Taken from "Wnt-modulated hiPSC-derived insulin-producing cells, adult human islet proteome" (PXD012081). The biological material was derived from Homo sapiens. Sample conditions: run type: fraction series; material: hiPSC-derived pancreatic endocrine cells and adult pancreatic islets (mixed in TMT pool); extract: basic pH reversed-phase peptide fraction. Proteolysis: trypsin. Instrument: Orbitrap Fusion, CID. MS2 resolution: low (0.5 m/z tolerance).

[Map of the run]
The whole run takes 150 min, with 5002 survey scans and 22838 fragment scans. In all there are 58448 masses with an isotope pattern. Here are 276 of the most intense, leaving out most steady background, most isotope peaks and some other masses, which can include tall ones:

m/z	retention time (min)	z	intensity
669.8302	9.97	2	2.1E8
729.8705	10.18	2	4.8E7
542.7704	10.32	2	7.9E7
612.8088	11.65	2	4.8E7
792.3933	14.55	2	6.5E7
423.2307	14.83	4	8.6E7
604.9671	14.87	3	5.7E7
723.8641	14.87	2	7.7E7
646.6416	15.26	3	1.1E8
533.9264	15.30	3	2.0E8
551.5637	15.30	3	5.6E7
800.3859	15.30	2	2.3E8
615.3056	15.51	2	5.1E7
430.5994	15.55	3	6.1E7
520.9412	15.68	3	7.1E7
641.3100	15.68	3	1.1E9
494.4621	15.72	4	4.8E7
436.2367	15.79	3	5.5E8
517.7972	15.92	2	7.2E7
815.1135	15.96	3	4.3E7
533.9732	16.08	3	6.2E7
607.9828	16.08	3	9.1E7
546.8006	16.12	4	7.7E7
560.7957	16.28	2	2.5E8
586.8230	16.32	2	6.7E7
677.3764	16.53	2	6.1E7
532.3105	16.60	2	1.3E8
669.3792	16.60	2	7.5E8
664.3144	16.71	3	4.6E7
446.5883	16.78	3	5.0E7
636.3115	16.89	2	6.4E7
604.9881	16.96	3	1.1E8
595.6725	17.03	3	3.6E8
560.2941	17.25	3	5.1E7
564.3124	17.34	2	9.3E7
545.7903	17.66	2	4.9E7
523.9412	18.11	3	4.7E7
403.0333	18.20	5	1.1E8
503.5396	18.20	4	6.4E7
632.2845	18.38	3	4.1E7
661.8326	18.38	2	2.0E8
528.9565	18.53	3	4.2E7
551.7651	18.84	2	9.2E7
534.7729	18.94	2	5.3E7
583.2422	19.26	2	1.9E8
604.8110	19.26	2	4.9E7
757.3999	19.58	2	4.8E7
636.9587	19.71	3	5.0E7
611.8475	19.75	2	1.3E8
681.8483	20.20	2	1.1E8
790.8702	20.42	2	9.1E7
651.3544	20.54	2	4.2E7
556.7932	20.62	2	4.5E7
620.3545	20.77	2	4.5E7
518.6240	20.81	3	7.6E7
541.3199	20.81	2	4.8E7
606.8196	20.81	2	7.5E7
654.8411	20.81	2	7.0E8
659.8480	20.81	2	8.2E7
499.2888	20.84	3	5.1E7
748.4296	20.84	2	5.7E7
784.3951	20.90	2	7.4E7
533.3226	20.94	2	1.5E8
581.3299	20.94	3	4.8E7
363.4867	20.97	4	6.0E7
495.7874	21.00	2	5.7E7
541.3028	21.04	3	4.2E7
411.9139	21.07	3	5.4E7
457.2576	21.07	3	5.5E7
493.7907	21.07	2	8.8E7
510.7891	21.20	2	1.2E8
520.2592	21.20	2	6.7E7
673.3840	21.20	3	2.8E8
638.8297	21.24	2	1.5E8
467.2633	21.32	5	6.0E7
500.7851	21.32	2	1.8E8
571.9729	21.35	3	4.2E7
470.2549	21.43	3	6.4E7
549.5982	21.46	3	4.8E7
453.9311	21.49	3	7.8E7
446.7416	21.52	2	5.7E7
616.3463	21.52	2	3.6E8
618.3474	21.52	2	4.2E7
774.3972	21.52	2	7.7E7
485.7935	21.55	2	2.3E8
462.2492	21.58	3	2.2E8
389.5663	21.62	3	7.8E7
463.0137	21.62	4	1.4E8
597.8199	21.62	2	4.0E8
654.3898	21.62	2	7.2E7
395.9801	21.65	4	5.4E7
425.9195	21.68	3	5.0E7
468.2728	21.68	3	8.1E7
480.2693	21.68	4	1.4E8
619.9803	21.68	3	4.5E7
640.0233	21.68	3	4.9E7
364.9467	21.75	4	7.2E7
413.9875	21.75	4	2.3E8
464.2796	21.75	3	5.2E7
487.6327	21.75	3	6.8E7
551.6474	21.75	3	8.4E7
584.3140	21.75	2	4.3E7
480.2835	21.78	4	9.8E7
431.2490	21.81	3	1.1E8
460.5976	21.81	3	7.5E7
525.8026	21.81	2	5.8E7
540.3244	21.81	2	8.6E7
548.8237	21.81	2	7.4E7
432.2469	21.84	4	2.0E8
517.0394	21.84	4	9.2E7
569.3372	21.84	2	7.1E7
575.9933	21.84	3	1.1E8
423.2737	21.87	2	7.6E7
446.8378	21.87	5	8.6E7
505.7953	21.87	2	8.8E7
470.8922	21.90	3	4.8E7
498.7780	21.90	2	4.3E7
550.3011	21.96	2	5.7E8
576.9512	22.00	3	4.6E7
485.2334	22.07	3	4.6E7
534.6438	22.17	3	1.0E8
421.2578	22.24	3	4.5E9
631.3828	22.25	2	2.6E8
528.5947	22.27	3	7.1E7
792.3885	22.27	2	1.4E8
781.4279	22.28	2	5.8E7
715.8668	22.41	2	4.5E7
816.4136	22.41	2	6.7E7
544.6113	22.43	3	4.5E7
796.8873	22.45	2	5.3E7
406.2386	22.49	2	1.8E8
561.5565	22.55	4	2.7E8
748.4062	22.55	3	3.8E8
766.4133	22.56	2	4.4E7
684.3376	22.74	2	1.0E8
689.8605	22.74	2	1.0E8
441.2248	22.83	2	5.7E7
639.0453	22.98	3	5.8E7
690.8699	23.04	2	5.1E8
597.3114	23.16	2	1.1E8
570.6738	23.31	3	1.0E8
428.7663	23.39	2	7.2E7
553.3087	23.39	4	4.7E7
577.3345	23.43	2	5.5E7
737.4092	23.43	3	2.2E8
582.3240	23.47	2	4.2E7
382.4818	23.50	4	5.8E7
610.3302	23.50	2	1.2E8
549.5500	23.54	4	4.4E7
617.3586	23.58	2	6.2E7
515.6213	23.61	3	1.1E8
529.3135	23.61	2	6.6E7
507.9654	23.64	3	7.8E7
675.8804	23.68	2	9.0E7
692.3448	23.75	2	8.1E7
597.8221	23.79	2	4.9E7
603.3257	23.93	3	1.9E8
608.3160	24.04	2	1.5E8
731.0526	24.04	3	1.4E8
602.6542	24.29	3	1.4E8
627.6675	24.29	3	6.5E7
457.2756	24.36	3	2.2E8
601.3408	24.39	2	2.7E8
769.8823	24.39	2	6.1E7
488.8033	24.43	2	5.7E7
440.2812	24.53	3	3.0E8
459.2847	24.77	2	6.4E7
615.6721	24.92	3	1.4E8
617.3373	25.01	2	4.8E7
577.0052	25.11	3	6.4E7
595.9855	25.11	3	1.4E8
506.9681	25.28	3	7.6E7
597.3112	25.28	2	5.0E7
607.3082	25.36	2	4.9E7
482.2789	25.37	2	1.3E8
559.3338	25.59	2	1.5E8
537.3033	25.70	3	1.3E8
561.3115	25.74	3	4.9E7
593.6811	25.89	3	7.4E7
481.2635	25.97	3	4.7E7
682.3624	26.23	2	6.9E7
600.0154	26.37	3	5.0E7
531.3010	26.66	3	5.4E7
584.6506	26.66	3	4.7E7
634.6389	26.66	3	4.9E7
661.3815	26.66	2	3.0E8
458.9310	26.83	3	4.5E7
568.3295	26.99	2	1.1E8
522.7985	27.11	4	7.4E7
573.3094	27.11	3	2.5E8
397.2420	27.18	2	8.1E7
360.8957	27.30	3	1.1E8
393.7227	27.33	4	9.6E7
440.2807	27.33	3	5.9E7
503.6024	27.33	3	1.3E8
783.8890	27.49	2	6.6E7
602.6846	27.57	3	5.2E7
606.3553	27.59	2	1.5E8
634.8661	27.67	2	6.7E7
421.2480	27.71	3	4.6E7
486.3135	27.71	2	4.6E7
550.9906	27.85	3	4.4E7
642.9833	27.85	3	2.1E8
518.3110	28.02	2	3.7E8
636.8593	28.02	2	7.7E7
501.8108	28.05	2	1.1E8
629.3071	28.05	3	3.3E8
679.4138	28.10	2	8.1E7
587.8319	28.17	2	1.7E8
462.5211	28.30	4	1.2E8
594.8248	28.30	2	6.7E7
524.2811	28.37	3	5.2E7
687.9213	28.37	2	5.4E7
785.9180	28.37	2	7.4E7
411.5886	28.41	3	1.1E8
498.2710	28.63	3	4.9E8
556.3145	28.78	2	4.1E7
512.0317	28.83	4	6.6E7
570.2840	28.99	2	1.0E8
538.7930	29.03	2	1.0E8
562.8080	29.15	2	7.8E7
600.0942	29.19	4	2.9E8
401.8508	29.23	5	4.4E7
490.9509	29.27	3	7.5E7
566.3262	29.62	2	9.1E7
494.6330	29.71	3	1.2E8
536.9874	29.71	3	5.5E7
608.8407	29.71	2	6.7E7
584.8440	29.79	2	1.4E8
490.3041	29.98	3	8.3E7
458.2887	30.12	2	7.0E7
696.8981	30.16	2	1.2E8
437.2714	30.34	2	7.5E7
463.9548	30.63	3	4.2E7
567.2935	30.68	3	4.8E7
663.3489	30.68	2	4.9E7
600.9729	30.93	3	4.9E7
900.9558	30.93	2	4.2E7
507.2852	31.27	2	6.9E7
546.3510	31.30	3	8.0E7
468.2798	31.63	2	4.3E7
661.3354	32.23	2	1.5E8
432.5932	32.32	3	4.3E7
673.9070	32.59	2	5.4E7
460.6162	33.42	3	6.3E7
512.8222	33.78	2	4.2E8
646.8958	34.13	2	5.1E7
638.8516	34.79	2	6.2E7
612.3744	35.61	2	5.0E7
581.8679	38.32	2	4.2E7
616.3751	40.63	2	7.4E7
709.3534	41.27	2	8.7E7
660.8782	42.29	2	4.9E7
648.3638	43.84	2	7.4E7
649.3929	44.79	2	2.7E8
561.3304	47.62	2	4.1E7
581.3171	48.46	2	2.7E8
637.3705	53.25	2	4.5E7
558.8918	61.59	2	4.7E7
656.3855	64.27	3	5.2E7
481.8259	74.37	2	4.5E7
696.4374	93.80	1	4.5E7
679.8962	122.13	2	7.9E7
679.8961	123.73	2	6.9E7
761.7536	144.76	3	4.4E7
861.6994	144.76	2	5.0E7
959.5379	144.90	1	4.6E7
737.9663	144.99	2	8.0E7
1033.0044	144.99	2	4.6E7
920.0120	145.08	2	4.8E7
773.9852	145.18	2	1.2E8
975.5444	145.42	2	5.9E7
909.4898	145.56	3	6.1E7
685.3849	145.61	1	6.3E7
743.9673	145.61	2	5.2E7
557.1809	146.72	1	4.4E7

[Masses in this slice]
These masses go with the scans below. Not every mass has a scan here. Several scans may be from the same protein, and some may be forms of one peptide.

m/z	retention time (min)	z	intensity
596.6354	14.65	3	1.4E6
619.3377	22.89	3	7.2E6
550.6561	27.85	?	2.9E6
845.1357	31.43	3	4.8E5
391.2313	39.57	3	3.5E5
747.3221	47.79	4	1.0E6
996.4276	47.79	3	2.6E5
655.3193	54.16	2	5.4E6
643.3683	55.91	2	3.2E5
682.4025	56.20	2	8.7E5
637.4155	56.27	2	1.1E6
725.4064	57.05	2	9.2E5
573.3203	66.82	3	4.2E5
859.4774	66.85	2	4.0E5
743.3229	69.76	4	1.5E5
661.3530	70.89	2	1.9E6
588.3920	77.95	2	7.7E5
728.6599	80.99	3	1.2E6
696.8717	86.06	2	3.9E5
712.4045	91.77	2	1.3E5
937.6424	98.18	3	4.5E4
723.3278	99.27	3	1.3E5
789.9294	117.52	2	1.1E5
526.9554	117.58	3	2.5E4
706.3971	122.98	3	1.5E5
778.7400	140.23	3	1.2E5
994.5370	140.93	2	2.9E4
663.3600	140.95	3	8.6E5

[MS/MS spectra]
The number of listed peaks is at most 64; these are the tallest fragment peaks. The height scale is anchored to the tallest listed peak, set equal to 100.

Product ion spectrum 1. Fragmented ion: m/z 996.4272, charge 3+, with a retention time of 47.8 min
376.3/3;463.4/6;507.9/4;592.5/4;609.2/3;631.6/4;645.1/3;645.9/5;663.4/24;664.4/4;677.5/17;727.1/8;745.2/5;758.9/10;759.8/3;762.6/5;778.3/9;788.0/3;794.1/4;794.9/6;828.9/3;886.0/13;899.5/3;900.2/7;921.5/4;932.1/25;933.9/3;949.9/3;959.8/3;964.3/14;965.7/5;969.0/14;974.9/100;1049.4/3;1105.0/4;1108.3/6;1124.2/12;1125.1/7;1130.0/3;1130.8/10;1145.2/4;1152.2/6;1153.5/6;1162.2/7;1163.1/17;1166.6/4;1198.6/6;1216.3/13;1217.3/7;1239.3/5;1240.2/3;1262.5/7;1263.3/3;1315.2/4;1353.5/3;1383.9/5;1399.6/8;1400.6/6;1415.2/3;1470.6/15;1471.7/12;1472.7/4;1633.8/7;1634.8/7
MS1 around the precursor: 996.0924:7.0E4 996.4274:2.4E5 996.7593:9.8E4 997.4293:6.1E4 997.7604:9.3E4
Candidate: [TMT6plex]-QHM[Oxidation]ENEMAHYAC[Carbamidomethyl]DC[Carbamidomethyl]WDAESK[TMT6plex] isolated at M+1 (confidence 90%) or [TMT6plex]-QHMENEM[Oxidation]AHYAC[Carbamidomethyl]DC[Carbamidomethyl]WDAESK[TMT6plex] isolated at M+1 (confidence 5%)
Same sequence; the site is what is uncertain.
From: Glycine--tRNA ligase (GARS1, P41250)
Identified fragments for the leading candidate:
- y1, 376.3
- y2, 463.4
- b6(2+), 507.9
- y4, 663.4
- y4 iso1, 664.4
- b9(2+), 677.5
- b10(2+), 758.9
- y5, 778.3
- y12(2+), 886.0
- y13(2+), 921.5
- b13(2+), 932.1
- y6, 964.3
- b15(2+), 1105.0
- y7, 1124.2
- y7 iso1, 1125.1
- b8, 1216.3
- b8 iso1, 1217.3
- b18(2+), 1262.5
- y19(2+), 1315.2
- b9, 1353.5
- y9, 1399.6
- y9 iso1, 1400.6
- y10, 1470.6
- y10 iso1, 1471.7
- y11, 1633.8
- y11 iso1, 1634.8

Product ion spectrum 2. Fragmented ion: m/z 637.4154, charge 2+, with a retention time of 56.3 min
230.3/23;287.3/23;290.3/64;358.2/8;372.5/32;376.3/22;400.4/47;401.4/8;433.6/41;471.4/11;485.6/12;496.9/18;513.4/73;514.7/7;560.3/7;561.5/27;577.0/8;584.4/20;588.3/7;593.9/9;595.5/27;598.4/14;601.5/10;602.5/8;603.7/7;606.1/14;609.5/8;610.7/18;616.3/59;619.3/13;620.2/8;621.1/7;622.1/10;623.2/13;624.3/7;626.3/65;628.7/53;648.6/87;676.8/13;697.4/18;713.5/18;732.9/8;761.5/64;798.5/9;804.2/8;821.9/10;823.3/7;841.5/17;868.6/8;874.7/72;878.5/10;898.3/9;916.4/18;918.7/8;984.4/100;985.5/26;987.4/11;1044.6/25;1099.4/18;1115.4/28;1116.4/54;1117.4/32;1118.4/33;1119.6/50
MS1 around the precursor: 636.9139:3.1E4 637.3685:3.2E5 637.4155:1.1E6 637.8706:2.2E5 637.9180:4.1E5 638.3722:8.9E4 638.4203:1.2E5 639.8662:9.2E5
Candidate: [TMT6plex]-GILISQGK[TMT6plex] (confidence 99%)
From: E3 ubiquitin-protein ligase HERC2 (HERC2, O95714)
Identified fragments:
- b1, 287.3
- y1-H2O, 358.2
- a2, 372.5
- y1, 376.3
- b2, 400.4
- b2 iso1, 401.4
- y2, 433.6
- a3 or y7-H2O(2+), 485.6
- b3, 513.4
- y3, 561.5
- b4, 626.3
- precursor-H2O(2+), 628.7
- y4, 648.6
- b5, 713.5
- y5, 761.5
- b6, 841.5
- y6, 874.7

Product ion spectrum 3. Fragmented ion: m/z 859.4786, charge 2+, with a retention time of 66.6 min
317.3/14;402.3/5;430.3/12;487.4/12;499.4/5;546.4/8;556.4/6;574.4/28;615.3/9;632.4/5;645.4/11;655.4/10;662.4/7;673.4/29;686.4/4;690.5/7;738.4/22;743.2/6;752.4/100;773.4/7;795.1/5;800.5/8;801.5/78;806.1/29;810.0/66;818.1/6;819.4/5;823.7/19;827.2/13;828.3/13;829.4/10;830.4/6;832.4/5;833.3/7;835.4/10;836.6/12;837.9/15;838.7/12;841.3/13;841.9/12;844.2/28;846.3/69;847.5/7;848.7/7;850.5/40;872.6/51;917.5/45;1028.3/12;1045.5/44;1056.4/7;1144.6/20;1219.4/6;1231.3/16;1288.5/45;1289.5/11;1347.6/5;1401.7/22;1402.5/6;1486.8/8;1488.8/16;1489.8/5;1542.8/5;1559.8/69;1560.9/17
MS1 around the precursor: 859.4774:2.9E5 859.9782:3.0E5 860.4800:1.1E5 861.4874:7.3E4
Candidate: [TMT6plex]-SLGSVQAPSYGARPV (confidence 99%)
From: Keratin, type I cytoskeletal 18 (KRT18, P05783) (or a close relative)
Identified fragments:
- b1, 317.3
- a2, 402.3
- b2, 430.3
- b3, 487.4
- y5, 499.4
- a4, 546.4
- b4-H2O, 556.4
- b4, 574.4
- a5 or y6-NH3, 645.4
- b5-H2O, 655.4
- y6, 662.4
- b5, 673.4
- b13(2+), 752.4
- a6, 773.4
- b6, 801.5
- y8-H2O, 828.3
- y8, 846.3
- y8 iso1, 847.5
- precursor-H2O(2+), 850.5
- b7, 872.6
- y9, 917.5
- y10, 1045.5
- b9, 1056.4
- y11, 1144.6
- b10, 1219.4
- y13, 1288.5
- y13 iso1, 1289.5
- b12, 1347.6
- y14, 1401.7
- y14 iso1, 1402.5
- b13-NH3, 1486.8

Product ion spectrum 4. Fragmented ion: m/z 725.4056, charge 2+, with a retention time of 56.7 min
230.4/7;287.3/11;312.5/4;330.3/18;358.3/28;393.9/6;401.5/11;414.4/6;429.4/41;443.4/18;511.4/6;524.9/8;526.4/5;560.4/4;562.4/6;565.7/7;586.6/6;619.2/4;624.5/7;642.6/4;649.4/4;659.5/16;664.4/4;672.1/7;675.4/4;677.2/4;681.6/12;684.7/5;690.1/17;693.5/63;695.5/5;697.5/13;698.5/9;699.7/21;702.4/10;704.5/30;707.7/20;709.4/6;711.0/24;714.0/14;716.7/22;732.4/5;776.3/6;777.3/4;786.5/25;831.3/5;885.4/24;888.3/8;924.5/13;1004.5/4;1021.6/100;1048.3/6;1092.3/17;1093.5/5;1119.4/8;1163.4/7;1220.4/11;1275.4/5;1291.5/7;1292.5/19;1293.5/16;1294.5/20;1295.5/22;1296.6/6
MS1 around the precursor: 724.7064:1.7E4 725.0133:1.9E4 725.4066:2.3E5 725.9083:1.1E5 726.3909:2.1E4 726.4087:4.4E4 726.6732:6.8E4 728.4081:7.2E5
Candidate: [TMT6plex]-GAAPPYVYAVGR (confidence 99%)
From: Phosphatidylinositol 3,4,5-trisphosphate-dependent Rac exchanger 1 protein (PREX1, Q8TCU6)
Identified fragments:
- b1, 287.3
- a2, 330.3
- b2, 358.3
- a3, 401.5
- y7(2+), 414.4
- b3, 429.4
- y9(2+), 511.4
- b4, 526.4
- y6, 664.4
- precursor-H2O(2+), 716.7
- b6, 786.5
- b7, 885.4
- y8, 924.5
- y9-NH3, 1004.5
- y9, 1021.6

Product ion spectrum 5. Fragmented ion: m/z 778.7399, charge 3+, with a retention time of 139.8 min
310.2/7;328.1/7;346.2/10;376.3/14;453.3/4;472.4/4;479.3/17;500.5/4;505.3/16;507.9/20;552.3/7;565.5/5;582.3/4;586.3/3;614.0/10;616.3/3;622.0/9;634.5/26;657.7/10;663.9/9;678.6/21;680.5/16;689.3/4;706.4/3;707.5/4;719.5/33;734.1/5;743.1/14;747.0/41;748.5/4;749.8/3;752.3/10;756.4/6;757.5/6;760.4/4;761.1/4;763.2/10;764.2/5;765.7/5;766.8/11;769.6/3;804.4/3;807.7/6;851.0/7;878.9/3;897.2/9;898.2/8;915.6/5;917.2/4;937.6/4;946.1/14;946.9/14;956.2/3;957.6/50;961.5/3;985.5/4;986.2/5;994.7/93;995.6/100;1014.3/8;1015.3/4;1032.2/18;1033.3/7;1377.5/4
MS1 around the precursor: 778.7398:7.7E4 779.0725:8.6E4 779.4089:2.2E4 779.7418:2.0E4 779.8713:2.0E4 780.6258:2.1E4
Candidate: [Acetyl]-SSEPPPPYPGGPTAPLLEEK[TMT6plex] (confidence 99%)
From: Cell death-inducing p53-target protein 1 (CDIP1, Q9H305)
Identified fragments:
- b3-H2O, 328.1
- b3, 346.2
- y1, 376.3
- y6(2+), 479.3
- y2, 505.3
- y8(2+), 565.5
- y9(2+), 614.0
- y3-H2O, 616.3
- y3, 634.5
- b14-H2O(2+), 680.5
- b14(2+), 689.3
- a7, 706.4
- y12(2+), 719.5
- b17(2+), 851.0
- b8, 897.2
- b18(2+), 915.6
- y16(2+), 946.9
- y6, 957.6
- b9, 994.7
- b14, 1377.5

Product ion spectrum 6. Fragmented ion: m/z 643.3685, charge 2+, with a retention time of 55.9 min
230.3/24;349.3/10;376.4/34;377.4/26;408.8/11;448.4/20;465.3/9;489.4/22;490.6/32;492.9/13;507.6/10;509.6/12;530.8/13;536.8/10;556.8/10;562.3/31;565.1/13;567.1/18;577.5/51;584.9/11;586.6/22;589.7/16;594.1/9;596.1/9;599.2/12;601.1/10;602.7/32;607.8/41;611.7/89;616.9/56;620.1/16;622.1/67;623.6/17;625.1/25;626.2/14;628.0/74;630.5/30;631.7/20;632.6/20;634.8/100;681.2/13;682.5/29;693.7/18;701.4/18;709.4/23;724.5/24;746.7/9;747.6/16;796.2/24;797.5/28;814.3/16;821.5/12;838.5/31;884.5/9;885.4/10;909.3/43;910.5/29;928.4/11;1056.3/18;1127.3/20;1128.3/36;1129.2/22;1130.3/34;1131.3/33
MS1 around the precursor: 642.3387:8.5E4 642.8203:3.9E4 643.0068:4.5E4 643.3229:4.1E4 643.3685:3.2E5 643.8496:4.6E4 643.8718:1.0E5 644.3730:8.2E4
Candidate: [TMT6plex]-FANFSGGK[TMT6plex] (confidence 99%)
From: Ubiquitin carboxyl-terminal hydrolase 36 (USP36, Q9P275)
Identified fragments:
- a1, 349.3
- y1, 376.4
- b2, 448.4
- y3, 490.6
- b3, 562.3
- y4, 577.5
- precursor-H2O(2+), 634.8
- b4, 709.4
- y5, 724.5
- y6-NH3, 821.5
- y6, 838.5
- y7, 909.3

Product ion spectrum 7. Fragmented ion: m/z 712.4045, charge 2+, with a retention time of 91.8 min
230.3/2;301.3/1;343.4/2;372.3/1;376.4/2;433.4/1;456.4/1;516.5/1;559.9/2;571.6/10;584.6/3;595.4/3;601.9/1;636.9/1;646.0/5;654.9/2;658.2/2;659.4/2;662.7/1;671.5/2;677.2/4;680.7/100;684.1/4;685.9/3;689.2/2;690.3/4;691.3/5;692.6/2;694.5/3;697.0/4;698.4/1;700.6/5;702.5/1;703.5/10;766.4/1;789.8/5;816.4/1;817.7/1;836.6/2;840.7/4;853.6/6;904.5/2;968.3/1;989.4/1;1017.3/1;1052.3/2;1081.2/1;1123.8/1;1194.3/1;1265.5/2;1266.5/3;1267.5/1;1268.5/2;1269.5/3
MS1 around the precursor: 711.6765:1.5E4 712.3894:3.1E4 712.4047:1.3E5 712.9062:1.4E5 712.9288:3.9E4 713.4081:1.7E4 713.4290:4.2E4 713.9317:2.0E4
Candidate: [TMT6plex]-LIDSWM[Oxidation]GK[TMT6plex] (confidence 90%)
From: ATP-dependent DNA helicase Q1 (RECQL, P46063)
Identified fragments:
- b3, 571.6
- precursor-H2O(2+), 703.5
- y5, 853.6

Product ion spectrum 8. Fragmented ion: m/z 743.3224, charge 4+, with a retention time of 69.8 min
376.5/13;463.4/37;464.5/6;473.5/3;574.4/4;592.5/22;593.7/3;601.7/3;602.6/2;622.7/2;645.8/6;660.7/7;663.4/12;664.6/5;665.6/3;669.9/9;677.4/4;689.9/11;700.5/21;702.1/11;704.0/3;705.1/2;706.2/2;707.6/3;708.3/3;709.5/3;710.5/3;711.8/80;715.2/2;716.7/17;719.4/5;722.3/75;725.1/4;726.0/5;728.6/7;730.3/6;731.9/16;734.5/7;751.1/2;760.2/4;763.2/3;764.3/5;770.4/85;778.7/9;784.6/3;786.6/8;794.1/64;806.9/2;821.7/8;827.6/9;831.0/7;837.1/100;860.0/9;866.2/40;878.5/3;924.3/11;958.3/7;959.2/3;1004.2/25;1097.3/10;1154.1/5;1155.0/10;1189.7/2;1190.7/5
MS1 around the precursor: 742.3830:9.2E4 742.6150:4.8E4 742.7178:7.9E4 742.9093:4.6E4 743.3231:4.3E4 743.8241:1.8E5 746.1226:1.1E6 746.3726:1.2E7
Candidate: [TMT6plex]-QHMENEMAHYAC[Carbamidomethyl]DC[Carbamidomethyl]WDAESK[TMT6plex] (confidence 99%)
From: Glycine--tRNA ligase (GARS1, P41250)
Identified fragments:
- y1, 376.5
- y2, 463.4
- y2 iso1, 464.5
- y3, 592.5
- y3 iso1, 593.7
- y4, 663.4
- y9(2+), 700.5
- b15(3+), 731.9
- b10(2+), 751.1
- b16(3+), 770.4
- y5, 778.7
- b11(2+), 786.6
- b17(3+), 794.1
- b18(3+), 837.1
- b13(2+), 924.3
- b14(2+), 1004.2
- b15(2+), 1097.3

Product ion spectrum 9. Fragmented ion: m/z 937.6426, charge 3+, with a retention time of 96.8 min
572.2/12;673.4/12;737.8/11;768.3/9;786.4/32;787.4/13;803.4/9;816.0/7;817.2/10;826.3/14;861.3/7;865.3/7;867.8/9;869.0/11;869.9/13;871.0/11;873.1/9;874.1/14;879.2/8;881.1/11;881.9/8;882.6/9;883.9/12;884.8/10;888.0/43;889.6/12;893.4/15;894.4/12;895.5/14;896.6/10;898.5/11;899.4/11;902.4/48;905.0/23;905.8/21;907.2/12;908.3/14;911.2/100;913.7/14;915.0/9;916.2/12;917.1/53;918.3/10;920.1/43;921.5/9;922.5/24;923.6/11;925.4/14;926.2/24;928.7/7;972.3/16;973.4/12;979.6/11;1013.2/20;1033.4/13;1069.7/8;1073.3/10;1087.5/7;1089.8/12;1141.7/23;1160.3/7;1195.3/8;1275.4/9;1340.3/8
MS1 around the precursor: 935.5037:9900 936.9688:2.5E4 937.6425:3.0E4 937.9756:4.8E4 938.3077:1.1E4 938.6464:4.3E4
Candidate: no confident match

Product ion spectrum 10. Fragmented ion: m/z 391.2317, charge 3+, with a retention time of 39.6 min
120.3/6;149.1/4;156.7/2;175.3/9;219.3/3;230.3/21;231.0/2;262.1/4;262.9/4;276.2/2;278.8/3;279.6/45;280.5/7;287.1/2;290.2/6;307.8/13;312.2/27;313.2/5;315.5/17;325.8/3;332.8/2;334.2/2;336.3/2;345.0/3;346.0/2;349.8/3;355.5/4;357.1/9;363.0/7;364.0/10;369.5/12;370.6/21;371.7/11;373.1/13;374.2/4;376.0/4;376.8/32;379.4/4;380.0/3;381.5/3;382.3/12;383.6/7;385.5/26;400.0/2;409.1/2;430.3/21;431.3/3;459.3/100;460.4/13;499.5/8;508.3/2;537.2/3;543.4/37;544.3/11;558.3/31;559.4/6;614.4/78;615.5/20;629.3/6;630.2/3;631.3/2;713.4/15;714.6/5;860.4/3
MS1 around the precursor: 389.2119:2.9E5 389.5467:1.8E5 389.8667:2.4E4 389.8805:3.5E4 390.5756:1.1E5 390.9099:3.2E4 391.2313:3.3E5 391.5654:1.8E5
Candidate: [TMT6plex]-AELAVFHR (confidence 99%)
From: Alpha-mannosidase 2C1 (MAN2C1, Q9NTJ4)
Identified fragments:
- y2(2+), 156.7
- y1, 175.3
- y3(2+), 230.3
- y4(2+), 279.6
- b4(2+), 307.8
- y2, 312.2
- y5(2+), 315.5
- b5(2+), 357.1
- precursor-H2O(3+), 385.5
- b2, 430.3
- b2 iso1, 431.3
- y3, 459.3
- y3 iso1, 460.4
- b7(2+), 499.5
- b3, 543.4
- b3 iso1, 544.3
- y4, 558.3
- y4 iso1, 559.4
- b4, 614.4
- b4 iso1, 615.5
- b5, 713.4

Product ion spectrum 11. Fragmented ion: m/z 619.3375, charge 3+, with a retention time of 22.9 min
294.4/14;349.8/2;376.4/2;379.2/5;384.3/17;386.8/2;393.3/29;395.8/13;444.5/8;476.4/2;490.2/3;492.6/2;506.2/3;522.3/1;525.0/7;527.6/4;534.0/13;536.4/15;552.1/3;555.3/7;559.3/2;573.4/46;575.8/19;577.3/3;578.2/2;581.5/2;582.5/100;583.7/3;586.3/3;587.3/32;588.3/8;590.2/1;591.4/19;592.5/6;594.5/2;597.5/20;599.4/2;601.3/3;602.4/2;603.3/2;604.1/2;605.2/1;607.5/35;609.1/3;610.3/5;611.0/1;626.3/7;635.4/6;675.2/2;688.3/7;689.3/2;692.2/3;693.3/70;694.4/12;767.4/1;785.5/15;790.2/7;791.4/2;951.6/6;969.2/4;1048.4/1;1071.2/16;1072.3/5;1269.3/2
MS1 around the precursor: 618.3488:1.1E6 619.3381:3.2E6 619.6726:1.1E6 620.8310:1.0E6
Candidate: [TMT6plex]-M[Oxidation]TGSAPPPSPTPNK[TMT6plex] (confidence 99%)
From: Zinc finger MYM-type protein 2 (ZMYM2, Q9UBW7)
Identified fragments:
- y3(2+), 294.4
- y5(2+), 393.3
- b6(2+), 395.8
- b7(2+), 444.5
- y2, 490.2
- y8(2+), 534.0
- b9(2+), 536.4
- y9-H2O(2+), 573.4
- b10-H2O(2+), 575.8
- y9(2+), 582.5
- y3, 587.3
- y3 iso1, 588.3
- b4-H2O, 604.1
- b11-H2O(2+), 626.3
- b11(2+), 635.4
- y4, 688.3
- y4 iso1, 689.3
- b5, 693.3
- b5 iso1, 694.4
- y5, 785.5
- b6, 790.2
- b9, 1071.2
- b9 iso1, 1072.3

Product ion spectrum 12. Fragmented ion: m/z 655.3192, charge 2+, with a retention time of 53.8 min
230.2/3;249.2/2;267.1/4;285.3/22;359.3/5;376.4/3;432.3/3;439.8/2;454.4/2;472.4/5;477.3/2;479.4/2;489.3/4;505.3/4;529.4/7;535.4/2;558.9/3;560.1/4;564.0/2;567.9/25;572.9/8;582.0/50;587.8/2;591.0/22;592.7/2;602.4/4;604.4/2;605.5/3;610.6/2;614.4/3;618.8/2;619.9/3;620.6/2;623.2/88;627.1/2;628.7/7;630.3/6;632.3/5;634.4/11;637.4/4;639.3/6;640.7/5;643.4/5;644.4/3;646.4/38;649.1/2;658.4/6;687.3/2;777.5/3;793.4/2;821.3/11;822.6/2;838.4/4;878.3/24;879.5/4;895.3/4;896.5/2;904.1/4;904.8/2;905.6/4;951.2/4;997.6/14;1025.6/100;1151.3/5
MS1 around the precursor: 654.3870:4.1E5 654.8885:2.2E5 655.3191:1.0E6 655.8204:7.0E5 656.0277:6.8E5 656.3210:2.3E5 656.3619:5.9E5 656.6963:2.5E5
Candidate: [TMT6plex]-ELGEYGFHE (confidence 99%)
From: Aldehyde dehydrogenase 1A1 (ALDH1A1, P00352)
Identified fragments:
- y2-H2O, 267.1
- y2, 285.3
- b1, 359.3
- y3, 432.3
- b2, 472.4
- y4, 489.3
- b3, 529.4
- b8-H2O(2+), 572.9
- b8(2+), 582.0
- y5-H2O, 634.4
- precursor-H2O(2+), 646.4
- b4, 658.4
- b5, 821.3
- y7, 838.4
- b6, 878.3
- b6 iso1, 879.5
- a7, 997.6
- b7, 1025.6

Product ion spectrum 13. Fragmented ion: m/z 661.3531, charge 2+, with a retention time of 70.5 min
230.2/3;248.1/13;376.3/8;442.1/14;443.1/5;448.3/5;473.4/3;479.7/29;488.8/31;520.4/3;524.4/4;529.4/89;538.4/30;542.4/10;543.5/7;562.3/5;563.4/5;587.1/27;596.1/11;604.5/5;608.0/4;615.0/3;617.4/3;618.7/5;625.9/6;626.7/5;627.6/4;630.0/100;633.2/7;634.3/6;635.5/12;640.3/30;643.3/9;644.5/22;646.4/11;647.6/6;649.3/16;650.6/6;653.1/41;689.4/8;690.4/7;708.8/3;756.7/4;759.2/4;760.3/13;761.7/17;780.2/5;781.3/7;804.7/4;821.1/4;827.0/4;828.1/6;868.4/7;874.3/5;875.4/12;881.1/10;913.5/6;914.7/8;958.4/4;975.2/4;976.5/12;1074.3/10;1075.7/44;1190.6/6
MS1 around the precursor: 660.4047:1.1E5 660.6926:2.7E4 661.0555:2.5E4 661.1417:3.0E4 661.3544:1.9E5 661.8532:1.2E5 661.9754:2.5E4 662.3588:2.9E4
Candidate: [TMT6plex]-AQIFANTVDN (confidence 70%) or anything else (confidence 30%)
From: Keratin, type I cytoskeletal 18 (KRT18, P05783) (or a close relative), if the peptide is right
Identified fragments:
- y2, 248.1
- y4, 448.3
- b3-H2O, 524.4
- b3, 542.4
- y5, 562.3
- y6, 633.2
- b4, 689.4
- b5, 760.3
- y8-H2O, 875.4
- b7-NH3, 958.4

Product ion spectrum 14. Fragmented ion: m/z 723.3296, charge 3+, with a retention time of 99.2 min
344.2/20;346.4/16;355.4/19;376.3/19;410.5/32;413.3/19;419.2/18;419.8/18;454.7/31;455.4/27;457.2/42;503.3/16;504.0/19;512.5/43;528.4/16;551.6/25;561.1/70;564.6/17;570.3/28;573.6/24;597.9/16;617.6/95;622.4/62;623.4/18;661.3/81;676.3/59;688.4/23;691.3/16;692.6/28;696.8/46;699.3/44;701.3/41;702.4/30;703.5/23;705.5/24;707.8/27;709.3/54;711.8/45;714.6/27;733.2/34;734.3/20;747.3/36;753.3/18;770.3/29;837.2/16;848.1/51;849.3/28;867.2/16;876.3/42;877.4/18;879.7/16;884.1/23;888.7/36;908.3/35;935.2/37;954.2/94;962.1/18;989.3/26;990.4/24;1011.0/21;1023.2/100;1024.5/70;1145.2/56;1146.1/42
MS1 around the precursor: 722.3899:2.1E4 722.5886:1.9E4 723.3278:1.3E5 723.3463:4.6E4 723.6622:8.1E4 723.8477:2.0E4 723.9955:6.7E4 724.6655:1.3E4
Candidate: [TMT6plex]-SFSASQADPLSDPDQMNE (confidence 99%)
From: Pro-glucagon (GCG, P01275)
Identified fragments:
- y4-NH3, 504.0
- b9(2+), 561.1
- b10(2+), 617.6
- b11(2+), 661.3
- b5-H2O, 691.3
- b5, 709.3
- y6, 733.2
- y6 iso1, 734.3
- b6, 837.2
- y7, 848.1
- y7 iso1, 849.3
- b15(2+), 888.7
- b7, 908.3
- y8, 935.2
- b16(2+), 954.2
- b17(2+), 1011.0
- b8, 1023.2
- y10, 1145.2
- y10 iso1, 1146.1

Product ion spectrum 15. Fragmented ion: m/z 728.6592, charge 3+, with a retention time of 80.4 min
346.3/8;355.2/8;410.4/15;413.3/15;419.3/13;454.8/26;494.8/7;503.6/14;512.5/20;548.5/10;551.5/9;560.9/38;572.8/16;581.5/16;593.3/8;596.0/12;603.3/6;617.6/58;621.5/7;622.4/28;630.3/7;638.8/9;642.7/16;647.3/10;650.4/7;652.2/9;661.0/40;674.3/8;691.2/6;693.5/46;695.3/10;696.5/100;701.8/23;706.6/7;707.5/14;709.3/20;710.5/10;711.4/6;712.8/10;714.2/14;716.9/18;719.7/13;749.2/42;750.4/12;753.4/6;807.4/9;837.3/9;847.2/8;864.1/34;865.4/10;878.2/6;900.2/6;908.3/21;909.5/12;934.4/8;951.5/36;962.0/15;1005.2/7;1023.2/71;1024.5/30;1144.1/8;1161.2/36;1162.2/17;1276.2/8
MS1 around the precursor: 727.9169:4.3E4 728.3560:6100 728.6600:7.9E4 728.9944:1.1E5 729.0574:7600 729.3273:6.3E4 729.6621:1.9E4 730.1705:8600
Compared with scan 14, this peptide measures about 15.99 Da heavier. Shared peaks include scan 14's b5, b6, b7, b8, b9(2+), b10(2+) and b11(2+). Moved by the same mass, divided by the ion's charge: scan 14's b16(2+) to 962.0, y6 to 749.2, y7 to 864.1, y8 to 951.5, y10 to 1161.2.
Candidate: [TMT6plex]-SFSASQADPLSDPDQM[Oxidation]NE (confidence 90%) or [TMT6plex]-SFSASQADPLSDP[Oxidation]DQMNE (confidence 10%)
Same sequence; the site is what is uncertain.
From: Pro-glucagon (GCG, P01275)
Identified fragments for the leading candidate:
- b9(2+), 560.9
- b10(2+), 617.6
- b4, 622.4
- y5, 652.2
- b11(2+), 661.0
- b5-H2O, 691.2
- b5, 709.3
- b5 iso1, 710.5
- y6, 749.2
- y6 iso1, 750.4
- b6, 837.3
- y7-NH3, 847.2
- y7, 864.1
- b7, 908.3
- b7 iso1, 909.5
- y8, 951.5
- b16(2+), 962.0
- b8, 1023.2
- y10, 1161.2
- y10 iso1, 1162.2
- y11, 1276.2

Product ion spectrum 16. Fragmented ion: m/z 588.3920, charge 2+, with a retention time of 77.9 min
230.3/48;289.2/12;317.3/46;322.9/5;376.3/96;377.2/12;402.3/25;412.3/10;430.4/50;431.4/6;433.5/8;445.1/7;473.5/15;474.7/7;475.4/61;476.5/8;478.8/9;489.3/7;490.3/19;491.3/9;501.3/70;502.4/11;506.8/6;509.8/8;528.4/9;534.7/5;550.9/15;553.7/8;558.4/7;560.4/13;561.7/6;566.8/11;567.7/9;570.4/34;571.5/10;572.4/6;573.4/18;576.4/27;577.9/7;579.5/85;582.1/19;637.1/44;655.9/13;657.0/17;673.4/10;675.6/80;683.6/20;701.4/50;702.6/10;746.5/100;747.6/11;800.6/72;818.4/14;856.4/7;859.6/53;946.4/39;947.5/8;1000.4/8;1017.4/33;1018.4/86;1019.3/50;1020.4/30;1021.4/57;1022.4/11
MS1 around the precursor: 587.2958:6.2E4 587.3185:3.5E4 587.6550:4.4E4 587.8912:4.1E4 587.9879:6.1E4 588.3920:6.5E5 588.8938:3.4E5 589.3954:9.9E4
Candidate: [TMT6plex]-SIASLVK[TMT6plex] (confidence 70%) or anything else (confidence 30%)
From: REST corepressor 1 (RCOR1, Q9UKL0), if the peptide is right
Identified fragments:
- a1, 289.2
- b1, 317.3
- y1, 376.3
- y1 iso1, 377.2
- a2, 402.3
- b2-H2O, 412.3
- b2, 430.4
- b2 iso1, 431.4
- a3, 473.5
- y2, 475.4
- y2 iso1, 476.5
- b3, 501.3
- b3 iso1, 502.4
- a4, 560.4
- b4-H2O or y3-H2O, 570.4
- precursor-H2O(2+), 579.5
- y4, 675.6
- b5-H2O, 683.6
- b5, 701.4
- y5, 746.5
- y5 iso1, 747.6
- b6, 800.6
- y6, 859.6

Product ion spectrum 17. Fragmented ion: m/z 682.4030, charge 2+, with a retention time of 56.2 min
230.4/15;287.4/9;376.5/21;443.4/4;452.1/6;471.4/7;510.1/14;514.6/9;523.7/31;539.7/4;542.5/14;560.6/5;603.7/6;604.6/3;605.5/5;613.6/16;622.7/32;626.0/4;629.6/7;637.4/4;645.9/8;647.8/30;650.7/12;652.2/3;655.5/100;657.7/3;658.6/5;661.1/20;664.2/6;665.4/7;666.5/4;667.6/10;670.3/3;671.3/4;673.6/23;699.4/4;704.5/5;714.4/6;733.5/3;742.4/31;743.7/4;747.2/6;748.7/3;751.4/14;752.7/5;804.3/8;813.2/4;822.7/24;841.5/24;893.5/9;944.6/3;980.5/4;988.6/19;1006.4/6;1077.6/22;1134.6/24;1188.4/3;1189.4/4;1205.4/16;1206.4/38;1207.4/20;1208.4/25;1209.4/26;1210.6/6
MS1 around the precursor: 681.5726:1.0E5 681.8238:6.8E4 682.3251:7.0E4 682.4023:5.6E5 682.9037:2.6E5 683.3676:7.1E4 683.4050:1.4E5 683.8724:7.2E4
Candidate: [TMT6plex]-GPSAAEVFK[TMT6plex] (confidence 99%)
From: Kelch repeat and BTB domain-containing protein 6 (KBTBD6, Q86V97) (or a close relative)
Identified fragments:
- b1, 287.4
- y1, 376.5
- a3, 443.4
- b3, 471.4
- y2, 523.7
- y8(2+), 539.7
- b4, 542.5
- y3-NH3, 605.5
- b5, 613.6
- y3, 622.7
- precursor-H2O(2+), 673.6
- y4-H2O, 733.5
- b6, 742.4
- y4, 751.4
- y5, 822.7
- b7, 841.5
- y6, 893.5
- b8, 988.6
- y8, 1077.6

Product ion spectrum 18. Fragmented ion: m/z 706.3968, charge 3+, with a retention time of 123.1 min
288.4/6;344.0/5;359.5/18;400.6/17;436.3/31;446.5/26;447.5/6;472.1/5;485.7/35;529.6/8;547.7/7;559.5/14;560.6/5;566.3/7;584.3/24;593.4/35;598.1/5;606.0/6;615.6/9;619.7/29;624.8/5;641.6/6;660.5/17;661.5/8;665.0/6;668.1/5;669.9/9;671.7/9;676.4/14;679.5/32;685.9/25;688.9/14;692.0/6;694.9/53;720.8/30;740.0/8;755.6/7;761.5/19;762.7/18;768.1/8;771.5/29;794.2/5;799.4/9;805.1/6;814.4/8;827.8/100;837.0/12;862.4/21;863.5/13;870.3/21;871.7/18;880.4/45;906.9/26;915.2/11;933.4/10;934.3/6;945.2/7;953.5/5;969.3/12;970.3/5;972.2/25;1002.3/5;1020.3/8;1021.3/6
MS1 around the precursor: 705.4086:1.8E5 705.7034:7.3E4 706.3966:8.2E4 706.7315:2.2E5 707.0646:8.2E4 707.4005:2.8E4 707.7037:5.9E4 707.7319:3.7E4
Candidate: [TMT6plex]-EQQALAVQSATTTLSALR (confidence 99%)
From: E3 ubiquitin-protein ligase HERC2 (HERC2, O95714)
Identified fragments:
- y2, 288.4
- y3 or b1, 359.5
- y4, 446.5
- y4 iso1, 447.5
- y5, 559.5
- y5 iso1, 560.6
- y12-H2O(2+) or b3, 615.6
- b10-H2O(2+), 619.7
- y6, 660.5
- y6 iso1, 661.5
- b12-H2O(2+), 720.8
- y7, 761.5
- b5, 799.4
- b14-H2O(2+), 827.8
- b14(2+), 837.0
- y8, 862.4
- y8 iso1, 863.5
- y17(2+) or b15(2+), 880.4
- b17(2+), 972.2

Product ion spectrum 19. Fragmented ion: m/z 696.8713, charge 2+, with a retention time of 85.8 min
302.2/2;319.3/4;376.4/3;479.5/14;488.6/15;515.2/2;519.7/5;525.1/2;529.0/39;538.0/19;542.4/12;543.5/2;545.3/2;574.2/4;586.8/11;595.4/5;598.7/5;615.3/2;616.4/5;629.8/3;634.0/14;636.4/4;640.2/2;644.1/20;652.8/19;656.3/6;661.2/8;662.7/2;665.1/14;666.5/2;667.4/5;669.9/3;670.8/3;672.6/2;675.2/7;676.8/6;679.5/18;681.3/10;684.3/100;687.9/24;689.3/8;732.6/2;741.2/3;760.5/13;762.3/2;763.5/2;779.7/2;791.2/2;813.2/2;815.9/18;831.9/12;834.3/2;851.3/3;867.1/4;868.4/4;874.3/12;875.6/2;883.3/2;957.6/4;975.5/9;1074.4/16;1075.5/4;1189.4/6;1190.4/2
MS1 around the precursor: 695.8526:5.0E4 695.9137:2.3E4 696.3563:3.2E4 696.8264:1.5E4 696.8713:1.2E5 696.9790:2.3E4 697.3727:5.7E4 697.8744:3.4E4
Candidate: [TMT6plex]-AQIFANTVDNA (confidence 99%)
From: Keratin, type I cytoskeletal 18 (KRT18, P05783) (or a close relative)
Identified fragments:
- b3-NH3, 525.1
- b3, 542.4
- b3 iso1, 543.5
- a4, 661.2
- precursor-H2O(2+), 687.9
- b4, 689.3
- b5, 760.5
- y8-NH3, 834.3
- y8, 851.3
- b6, 874.3
- b7-H2O, 957.6
- b7, 975.5
- b8 or y10-H2O, 1074.4
- b9, 1189.4
- b9 iso1, 1190.4

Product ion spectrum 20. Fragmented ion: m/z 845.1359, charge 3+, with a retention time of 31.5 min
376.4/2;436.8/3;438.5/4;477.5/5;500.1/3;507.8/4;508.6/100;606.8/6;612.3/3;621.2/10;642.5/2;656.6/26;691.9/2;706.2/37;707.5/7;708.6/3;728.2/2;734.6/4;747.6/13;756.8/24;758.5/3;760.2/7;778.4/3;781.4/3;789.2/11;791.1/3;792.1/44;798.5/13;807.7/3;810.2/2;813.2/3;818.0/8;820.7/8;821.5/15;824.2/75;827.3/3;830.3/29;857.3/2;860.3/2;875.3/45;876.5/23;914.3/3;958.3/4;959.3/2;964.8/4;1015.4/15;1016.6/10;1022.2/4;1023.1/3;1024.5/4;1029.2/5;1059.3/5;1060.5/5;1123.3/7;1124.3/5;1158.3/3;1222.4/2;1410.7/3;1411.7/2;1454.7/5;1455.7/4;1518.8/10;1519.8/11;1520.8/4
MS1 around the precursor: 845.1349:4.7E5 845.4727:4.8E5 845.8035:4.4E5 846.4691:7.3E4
Candidate: [TMT6plex]-K[TMT6plex]QNADPQAVTM[Oxidation]PATETK[TMT6plex] (confidence 99%)
From: Melanoma-associated antigen D2 (MAGED2, Q9UNF1)
Identified fragments:
- y1, 376.4
- y2, 477.5
- b5(2+), 508.6
- b7(2+), 621.2
- b8(2+), 656.6
- b9(2+), 706.2
- y4, 707.5
- y4 iso1, 708.6
- b10-H2O(2+), 747.6
- b10(2+), 756.8
- y5, 778.4
- b11(2+), 830.3
- y6, 875.3
- y6 iso1, 876.5
- b13(2+), 914.3
- b14(2+), 964.8
- b5, 1015.4
- b5 iso1, 1016.6
- b15(2+), 1029.2
- y12, 1518.8
- y12 iso1, 1519.8

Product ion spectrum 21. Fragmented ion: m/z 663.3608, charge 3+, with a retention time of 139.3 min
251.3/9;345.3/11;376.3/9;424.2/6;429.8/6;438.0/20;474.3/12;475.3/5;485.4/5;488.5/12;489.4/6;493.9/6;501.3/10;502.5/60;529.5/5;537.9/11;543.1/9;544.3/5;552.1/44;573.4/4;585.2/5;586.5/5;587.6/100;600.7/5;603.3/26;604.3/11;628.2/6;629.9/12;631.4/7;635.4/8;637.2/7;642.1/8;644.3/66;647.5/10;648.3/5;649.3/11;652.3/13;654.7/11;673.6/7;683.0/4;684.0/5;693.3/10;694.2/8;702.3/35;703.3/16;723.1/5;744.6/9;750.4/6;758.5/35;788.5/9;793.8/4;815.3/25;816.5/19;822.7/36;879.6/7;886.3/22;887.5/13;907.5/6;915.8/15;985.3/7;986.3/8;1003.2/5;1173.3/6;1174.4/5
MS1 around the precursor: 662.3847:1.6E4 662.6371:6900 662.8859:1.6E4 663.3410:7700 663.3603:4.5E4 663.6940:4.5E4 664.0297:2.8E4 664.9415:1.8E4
Candidate: [TMT6plex]-RDFPEEVAIVEELGR (confidence 99%)
From: Pro-glucagon (GCG, P01275)
Identified fragments:
- b2(2+), 251.3
- y3, 345.3
- b5(2+), 438.0
- y4, 474.3
- y4 iso1, 475.3
- b2, 501.3
- b6(2+), 502.5
- b7(2+), 552.1
- y5-H2O, 585.2
- b8(2+), 587.6
- y5, 603.3
- y5 iso1, 604.3
- b9(2+), 644.3
- b10(2+), 693.3
- y6, 702.3
- y6 iso1, 703.3
- y13(2+), 744.6
- y7, 815.3
- b12(2+), 822.7
- y8, 886.3
- y8 iso1, 887.5
- b14(2+), 907.5

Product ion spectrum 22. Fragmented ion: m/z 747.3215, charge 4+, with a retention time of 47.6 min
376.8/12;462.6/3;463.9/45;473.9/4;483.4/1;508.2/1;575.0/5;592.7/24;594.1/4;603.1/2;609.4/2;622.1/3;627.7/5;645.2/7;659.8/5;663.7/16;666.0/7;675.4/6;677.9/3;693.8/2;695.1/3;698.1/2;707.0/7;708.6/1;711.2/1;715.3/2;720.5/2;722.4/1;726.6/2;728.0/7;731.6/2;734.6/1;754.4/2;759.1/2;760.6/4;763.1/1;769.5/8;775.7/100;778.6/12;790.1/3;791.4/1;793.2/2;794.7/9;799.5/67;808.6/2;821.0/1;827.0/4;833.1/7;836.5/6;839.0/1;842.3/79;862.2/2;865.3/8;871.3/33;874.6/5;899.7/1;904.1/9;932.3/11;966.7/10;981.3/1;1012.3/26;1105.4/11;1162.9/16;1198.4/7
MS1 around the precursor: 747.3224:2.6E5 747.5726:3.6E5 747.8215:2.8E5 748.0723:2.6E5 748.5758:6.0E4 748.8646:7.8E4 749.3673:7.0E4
Relative to scan 8, this peptide measures about 16.00 Da heavier. Shared peaks include that scan's y1, y3, y4 and y5. Shifted by that mass, divided by the ion's charge: scan 8's b10(2+) to 759.1, b11(2+) to 794.7, b13(2+) to 932.3, b14(2+) to 1012.3, b15(2+) to 1105.4.
Candidate: [TMT6plex]-QHMENEM[Oxidation]AHYAC[Carbamidomethyl]DC[Carbamidomethyl]WDAESK[TMT6plex] (confidence 55%) or [TMT6plex]-QHM[Oxidation]ENEMAHYAC[Carbamidomethyl]DC[Carbamidomethyl]WDAESK[TMT6plex] (confidence 45%)
Same sequence; the site is what is uncertain.
From: Glycine--tRNA ligase (GARS1, P41250)
Identified fragments for the leading candidate:
- y1, 376.8
- y3, 592.7
- y4, 663.7
- b10(2+), 759.1
- y5-H2O, 760.6
- b16(3+), 775.7
- y5, 778.6
- b11(2+), 794.7
- b18(3+), 842.3
- b19(3+), 871.3
- b12(2+), 874.6
- b13(2+), 932.3
- b14(2+), 1012.3
- b15(2+), 1105.4
- b16(2+), 1162.9
- b17(2+), 1198.4

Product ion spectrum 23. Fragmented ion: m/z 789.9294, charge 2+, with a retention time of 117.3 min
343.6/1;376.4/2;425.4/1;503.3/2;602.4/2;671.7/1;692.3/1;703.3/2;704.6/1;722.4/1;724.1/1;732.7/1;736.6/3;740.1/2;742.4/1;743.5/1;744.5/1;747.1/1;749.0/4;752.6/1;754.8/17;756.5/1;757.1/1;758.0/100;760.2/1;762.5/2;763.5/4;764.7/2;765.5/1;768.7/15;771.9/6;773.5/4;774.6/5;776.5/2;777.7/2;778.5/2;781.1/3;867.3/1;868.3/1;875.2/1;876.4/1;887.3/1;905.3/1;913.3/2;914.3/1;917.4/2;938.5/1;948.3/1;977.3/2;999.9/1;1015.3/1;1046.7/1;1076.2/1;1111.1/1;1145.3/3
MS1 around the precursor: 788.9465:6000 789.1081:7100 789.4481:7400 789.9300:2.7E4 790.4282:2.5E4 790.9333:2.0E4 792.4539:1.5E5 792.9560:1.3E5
Candidate: [TMT6plex]-SWVTALQLM[Oxidation]ER (confidence 90%)
From: Alpha-mannosidase 2C1 (MAN2C1, Q9NTJ4)
Identified fragments:
- b5, 774.6
- precursor-H2O(2+), 781.1

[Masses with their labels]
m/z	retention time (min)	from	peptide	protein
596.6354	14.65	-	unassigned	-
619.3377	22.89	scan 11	[TMT6plex]-M[Oxidation]TGSAPPPSPTPNK[TMT6plex]	ZMYM2
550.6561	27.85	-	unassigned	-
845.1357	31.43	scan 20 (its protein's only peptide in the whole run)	[TMT6plex]-K[TMT6plex]QNADPQAVTM[Oxidation]PATETK[TMT6plex]	MAGED2 (rests on one peptide)
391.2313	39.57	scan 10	[TMT6plex]-AELAVFHR	MAN2C1
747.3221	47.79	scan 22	[TMT6plex]-QHMENEM[Oxidation]AHYAC[Carbamidomethyl]DC[Carbamidomethyl]WDAESK[TMT6plex] (site uncertain)	GARS1
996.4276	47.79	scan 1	[TMT6plex]-QHM[Oxidation]ENEMAHYAC[Carbamidomethyl]DC[Carbamidomethyl]WDAESK[TMT6plex] isolated at M+1 (site uncertain)	GARS1
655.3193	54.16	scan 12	[TMT6plex]-ELGEYGFHE	ALDH1A1
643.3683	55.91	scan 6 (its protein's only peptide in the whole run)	[TMT6plex]-FANFSGGK[TMT6plex]	USP36 (rests on one peptide)
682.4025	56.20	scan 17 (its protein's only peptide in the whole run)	[TMT6plex]-GPSAAEVFK[TMT6plex]	KBTBD6 (or a close relative) (rests on one peptide)
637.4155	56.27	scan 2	[TMT6plex]-GILISQGK[TMT6plex]	HERC2
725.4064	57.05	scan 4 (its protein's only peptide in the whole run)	[TMT6plex]-GAAPPYVYAVGR	PREX1 (rests on one peptide)
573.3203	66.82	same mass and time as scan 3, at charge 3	[TMT6plex]-SLGSVQAPSYGARPV	KRT18 (or a close relative)
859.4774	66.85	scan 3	[TMT6plex]-SLGSVQAPSYGARPV	KRT18 (or a close relative)
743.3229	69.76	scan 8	[TMT6plex]-QHMENEMAHYAC[Carbamidomethyl]DC[Carbamidomethyl]WDAESK[TMT6plex]	GARS1
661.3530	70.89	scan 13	[TMT6plex]-AQIFANTVDN (uncertain)	KRT18 (or a close relative), if the peptide is right
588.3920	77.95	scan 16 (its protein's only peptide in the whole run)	[TMT6plex]-SIASLVK[TMT6plex] (uncertain)	RCOR1, if the peptide is right (rests on one peptide)
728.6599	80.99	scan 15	[TMT6plex]-SFSASQADPLSDPDQM[Oxidation]NE (site uncertain)	GCG
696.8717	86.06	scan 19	[TMT6plex]-AQIFANTVDNA	KRT18 (or a close relative)
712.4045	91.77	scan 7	[TMT6plex]-LIDSWM[Oxidation]GK[TMT6plex]	RECQL
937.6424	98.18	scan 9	unassigned	-
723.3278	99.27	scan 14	[TMT6plex]-SFSASQADPLSDPDQMNE	GCG
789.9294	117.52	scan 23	[TMT6plex]-SWVTALQLM[Oxidation]ER	MAN2C1
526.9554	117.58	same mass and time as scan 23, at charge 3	[TMT6plex]-SWVTALQLM[Oxidation]ER	MAN2C1
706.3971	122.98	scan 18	[TMT6plex]-EQQALAVQSATTTLSALR	HERC2
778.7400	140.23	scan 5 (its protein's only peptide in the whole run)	[Acetyl]-SSEPPPPYPGGPTAPLLEEK[TMT6plex]	CDIP1 (rests on one peptide)
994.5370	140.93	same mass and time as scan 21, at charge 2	[TMT6plex]-RDFPEEVAIVEELGR	GCG
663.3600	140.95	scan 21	[TMT6plex]-RDFPEEVAIVEELGR	GCG

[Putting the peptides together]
- Scans 2 and 18: 2 peptides of E3 ubiquitin-protein ligase HERC2 (HERC2, O95714). These scans cover residues 122-139 and 4389-4396 of its 4834 residues.
- Scans 3 and 19: 2 peptides of Keratin, type I cytoskeletal 18 (KRT18, P05783). These scans cover residues 15-29 and 138-148 of its 430 residues. Scan 13 may belong here too.
- Scans 10 and 23: 2 peptides of Alpha-mannosidase 2C1 (MAN2C1, Q9NTJ4). These scans cover residues 176-183 and 279-289 of its 1040 residues.
- Scans 14, 15 and 21: 2 peptides of Pro-glucagon (GCG, P01275). These scans cover residues 32-49 and 130-144 of its 180 residues.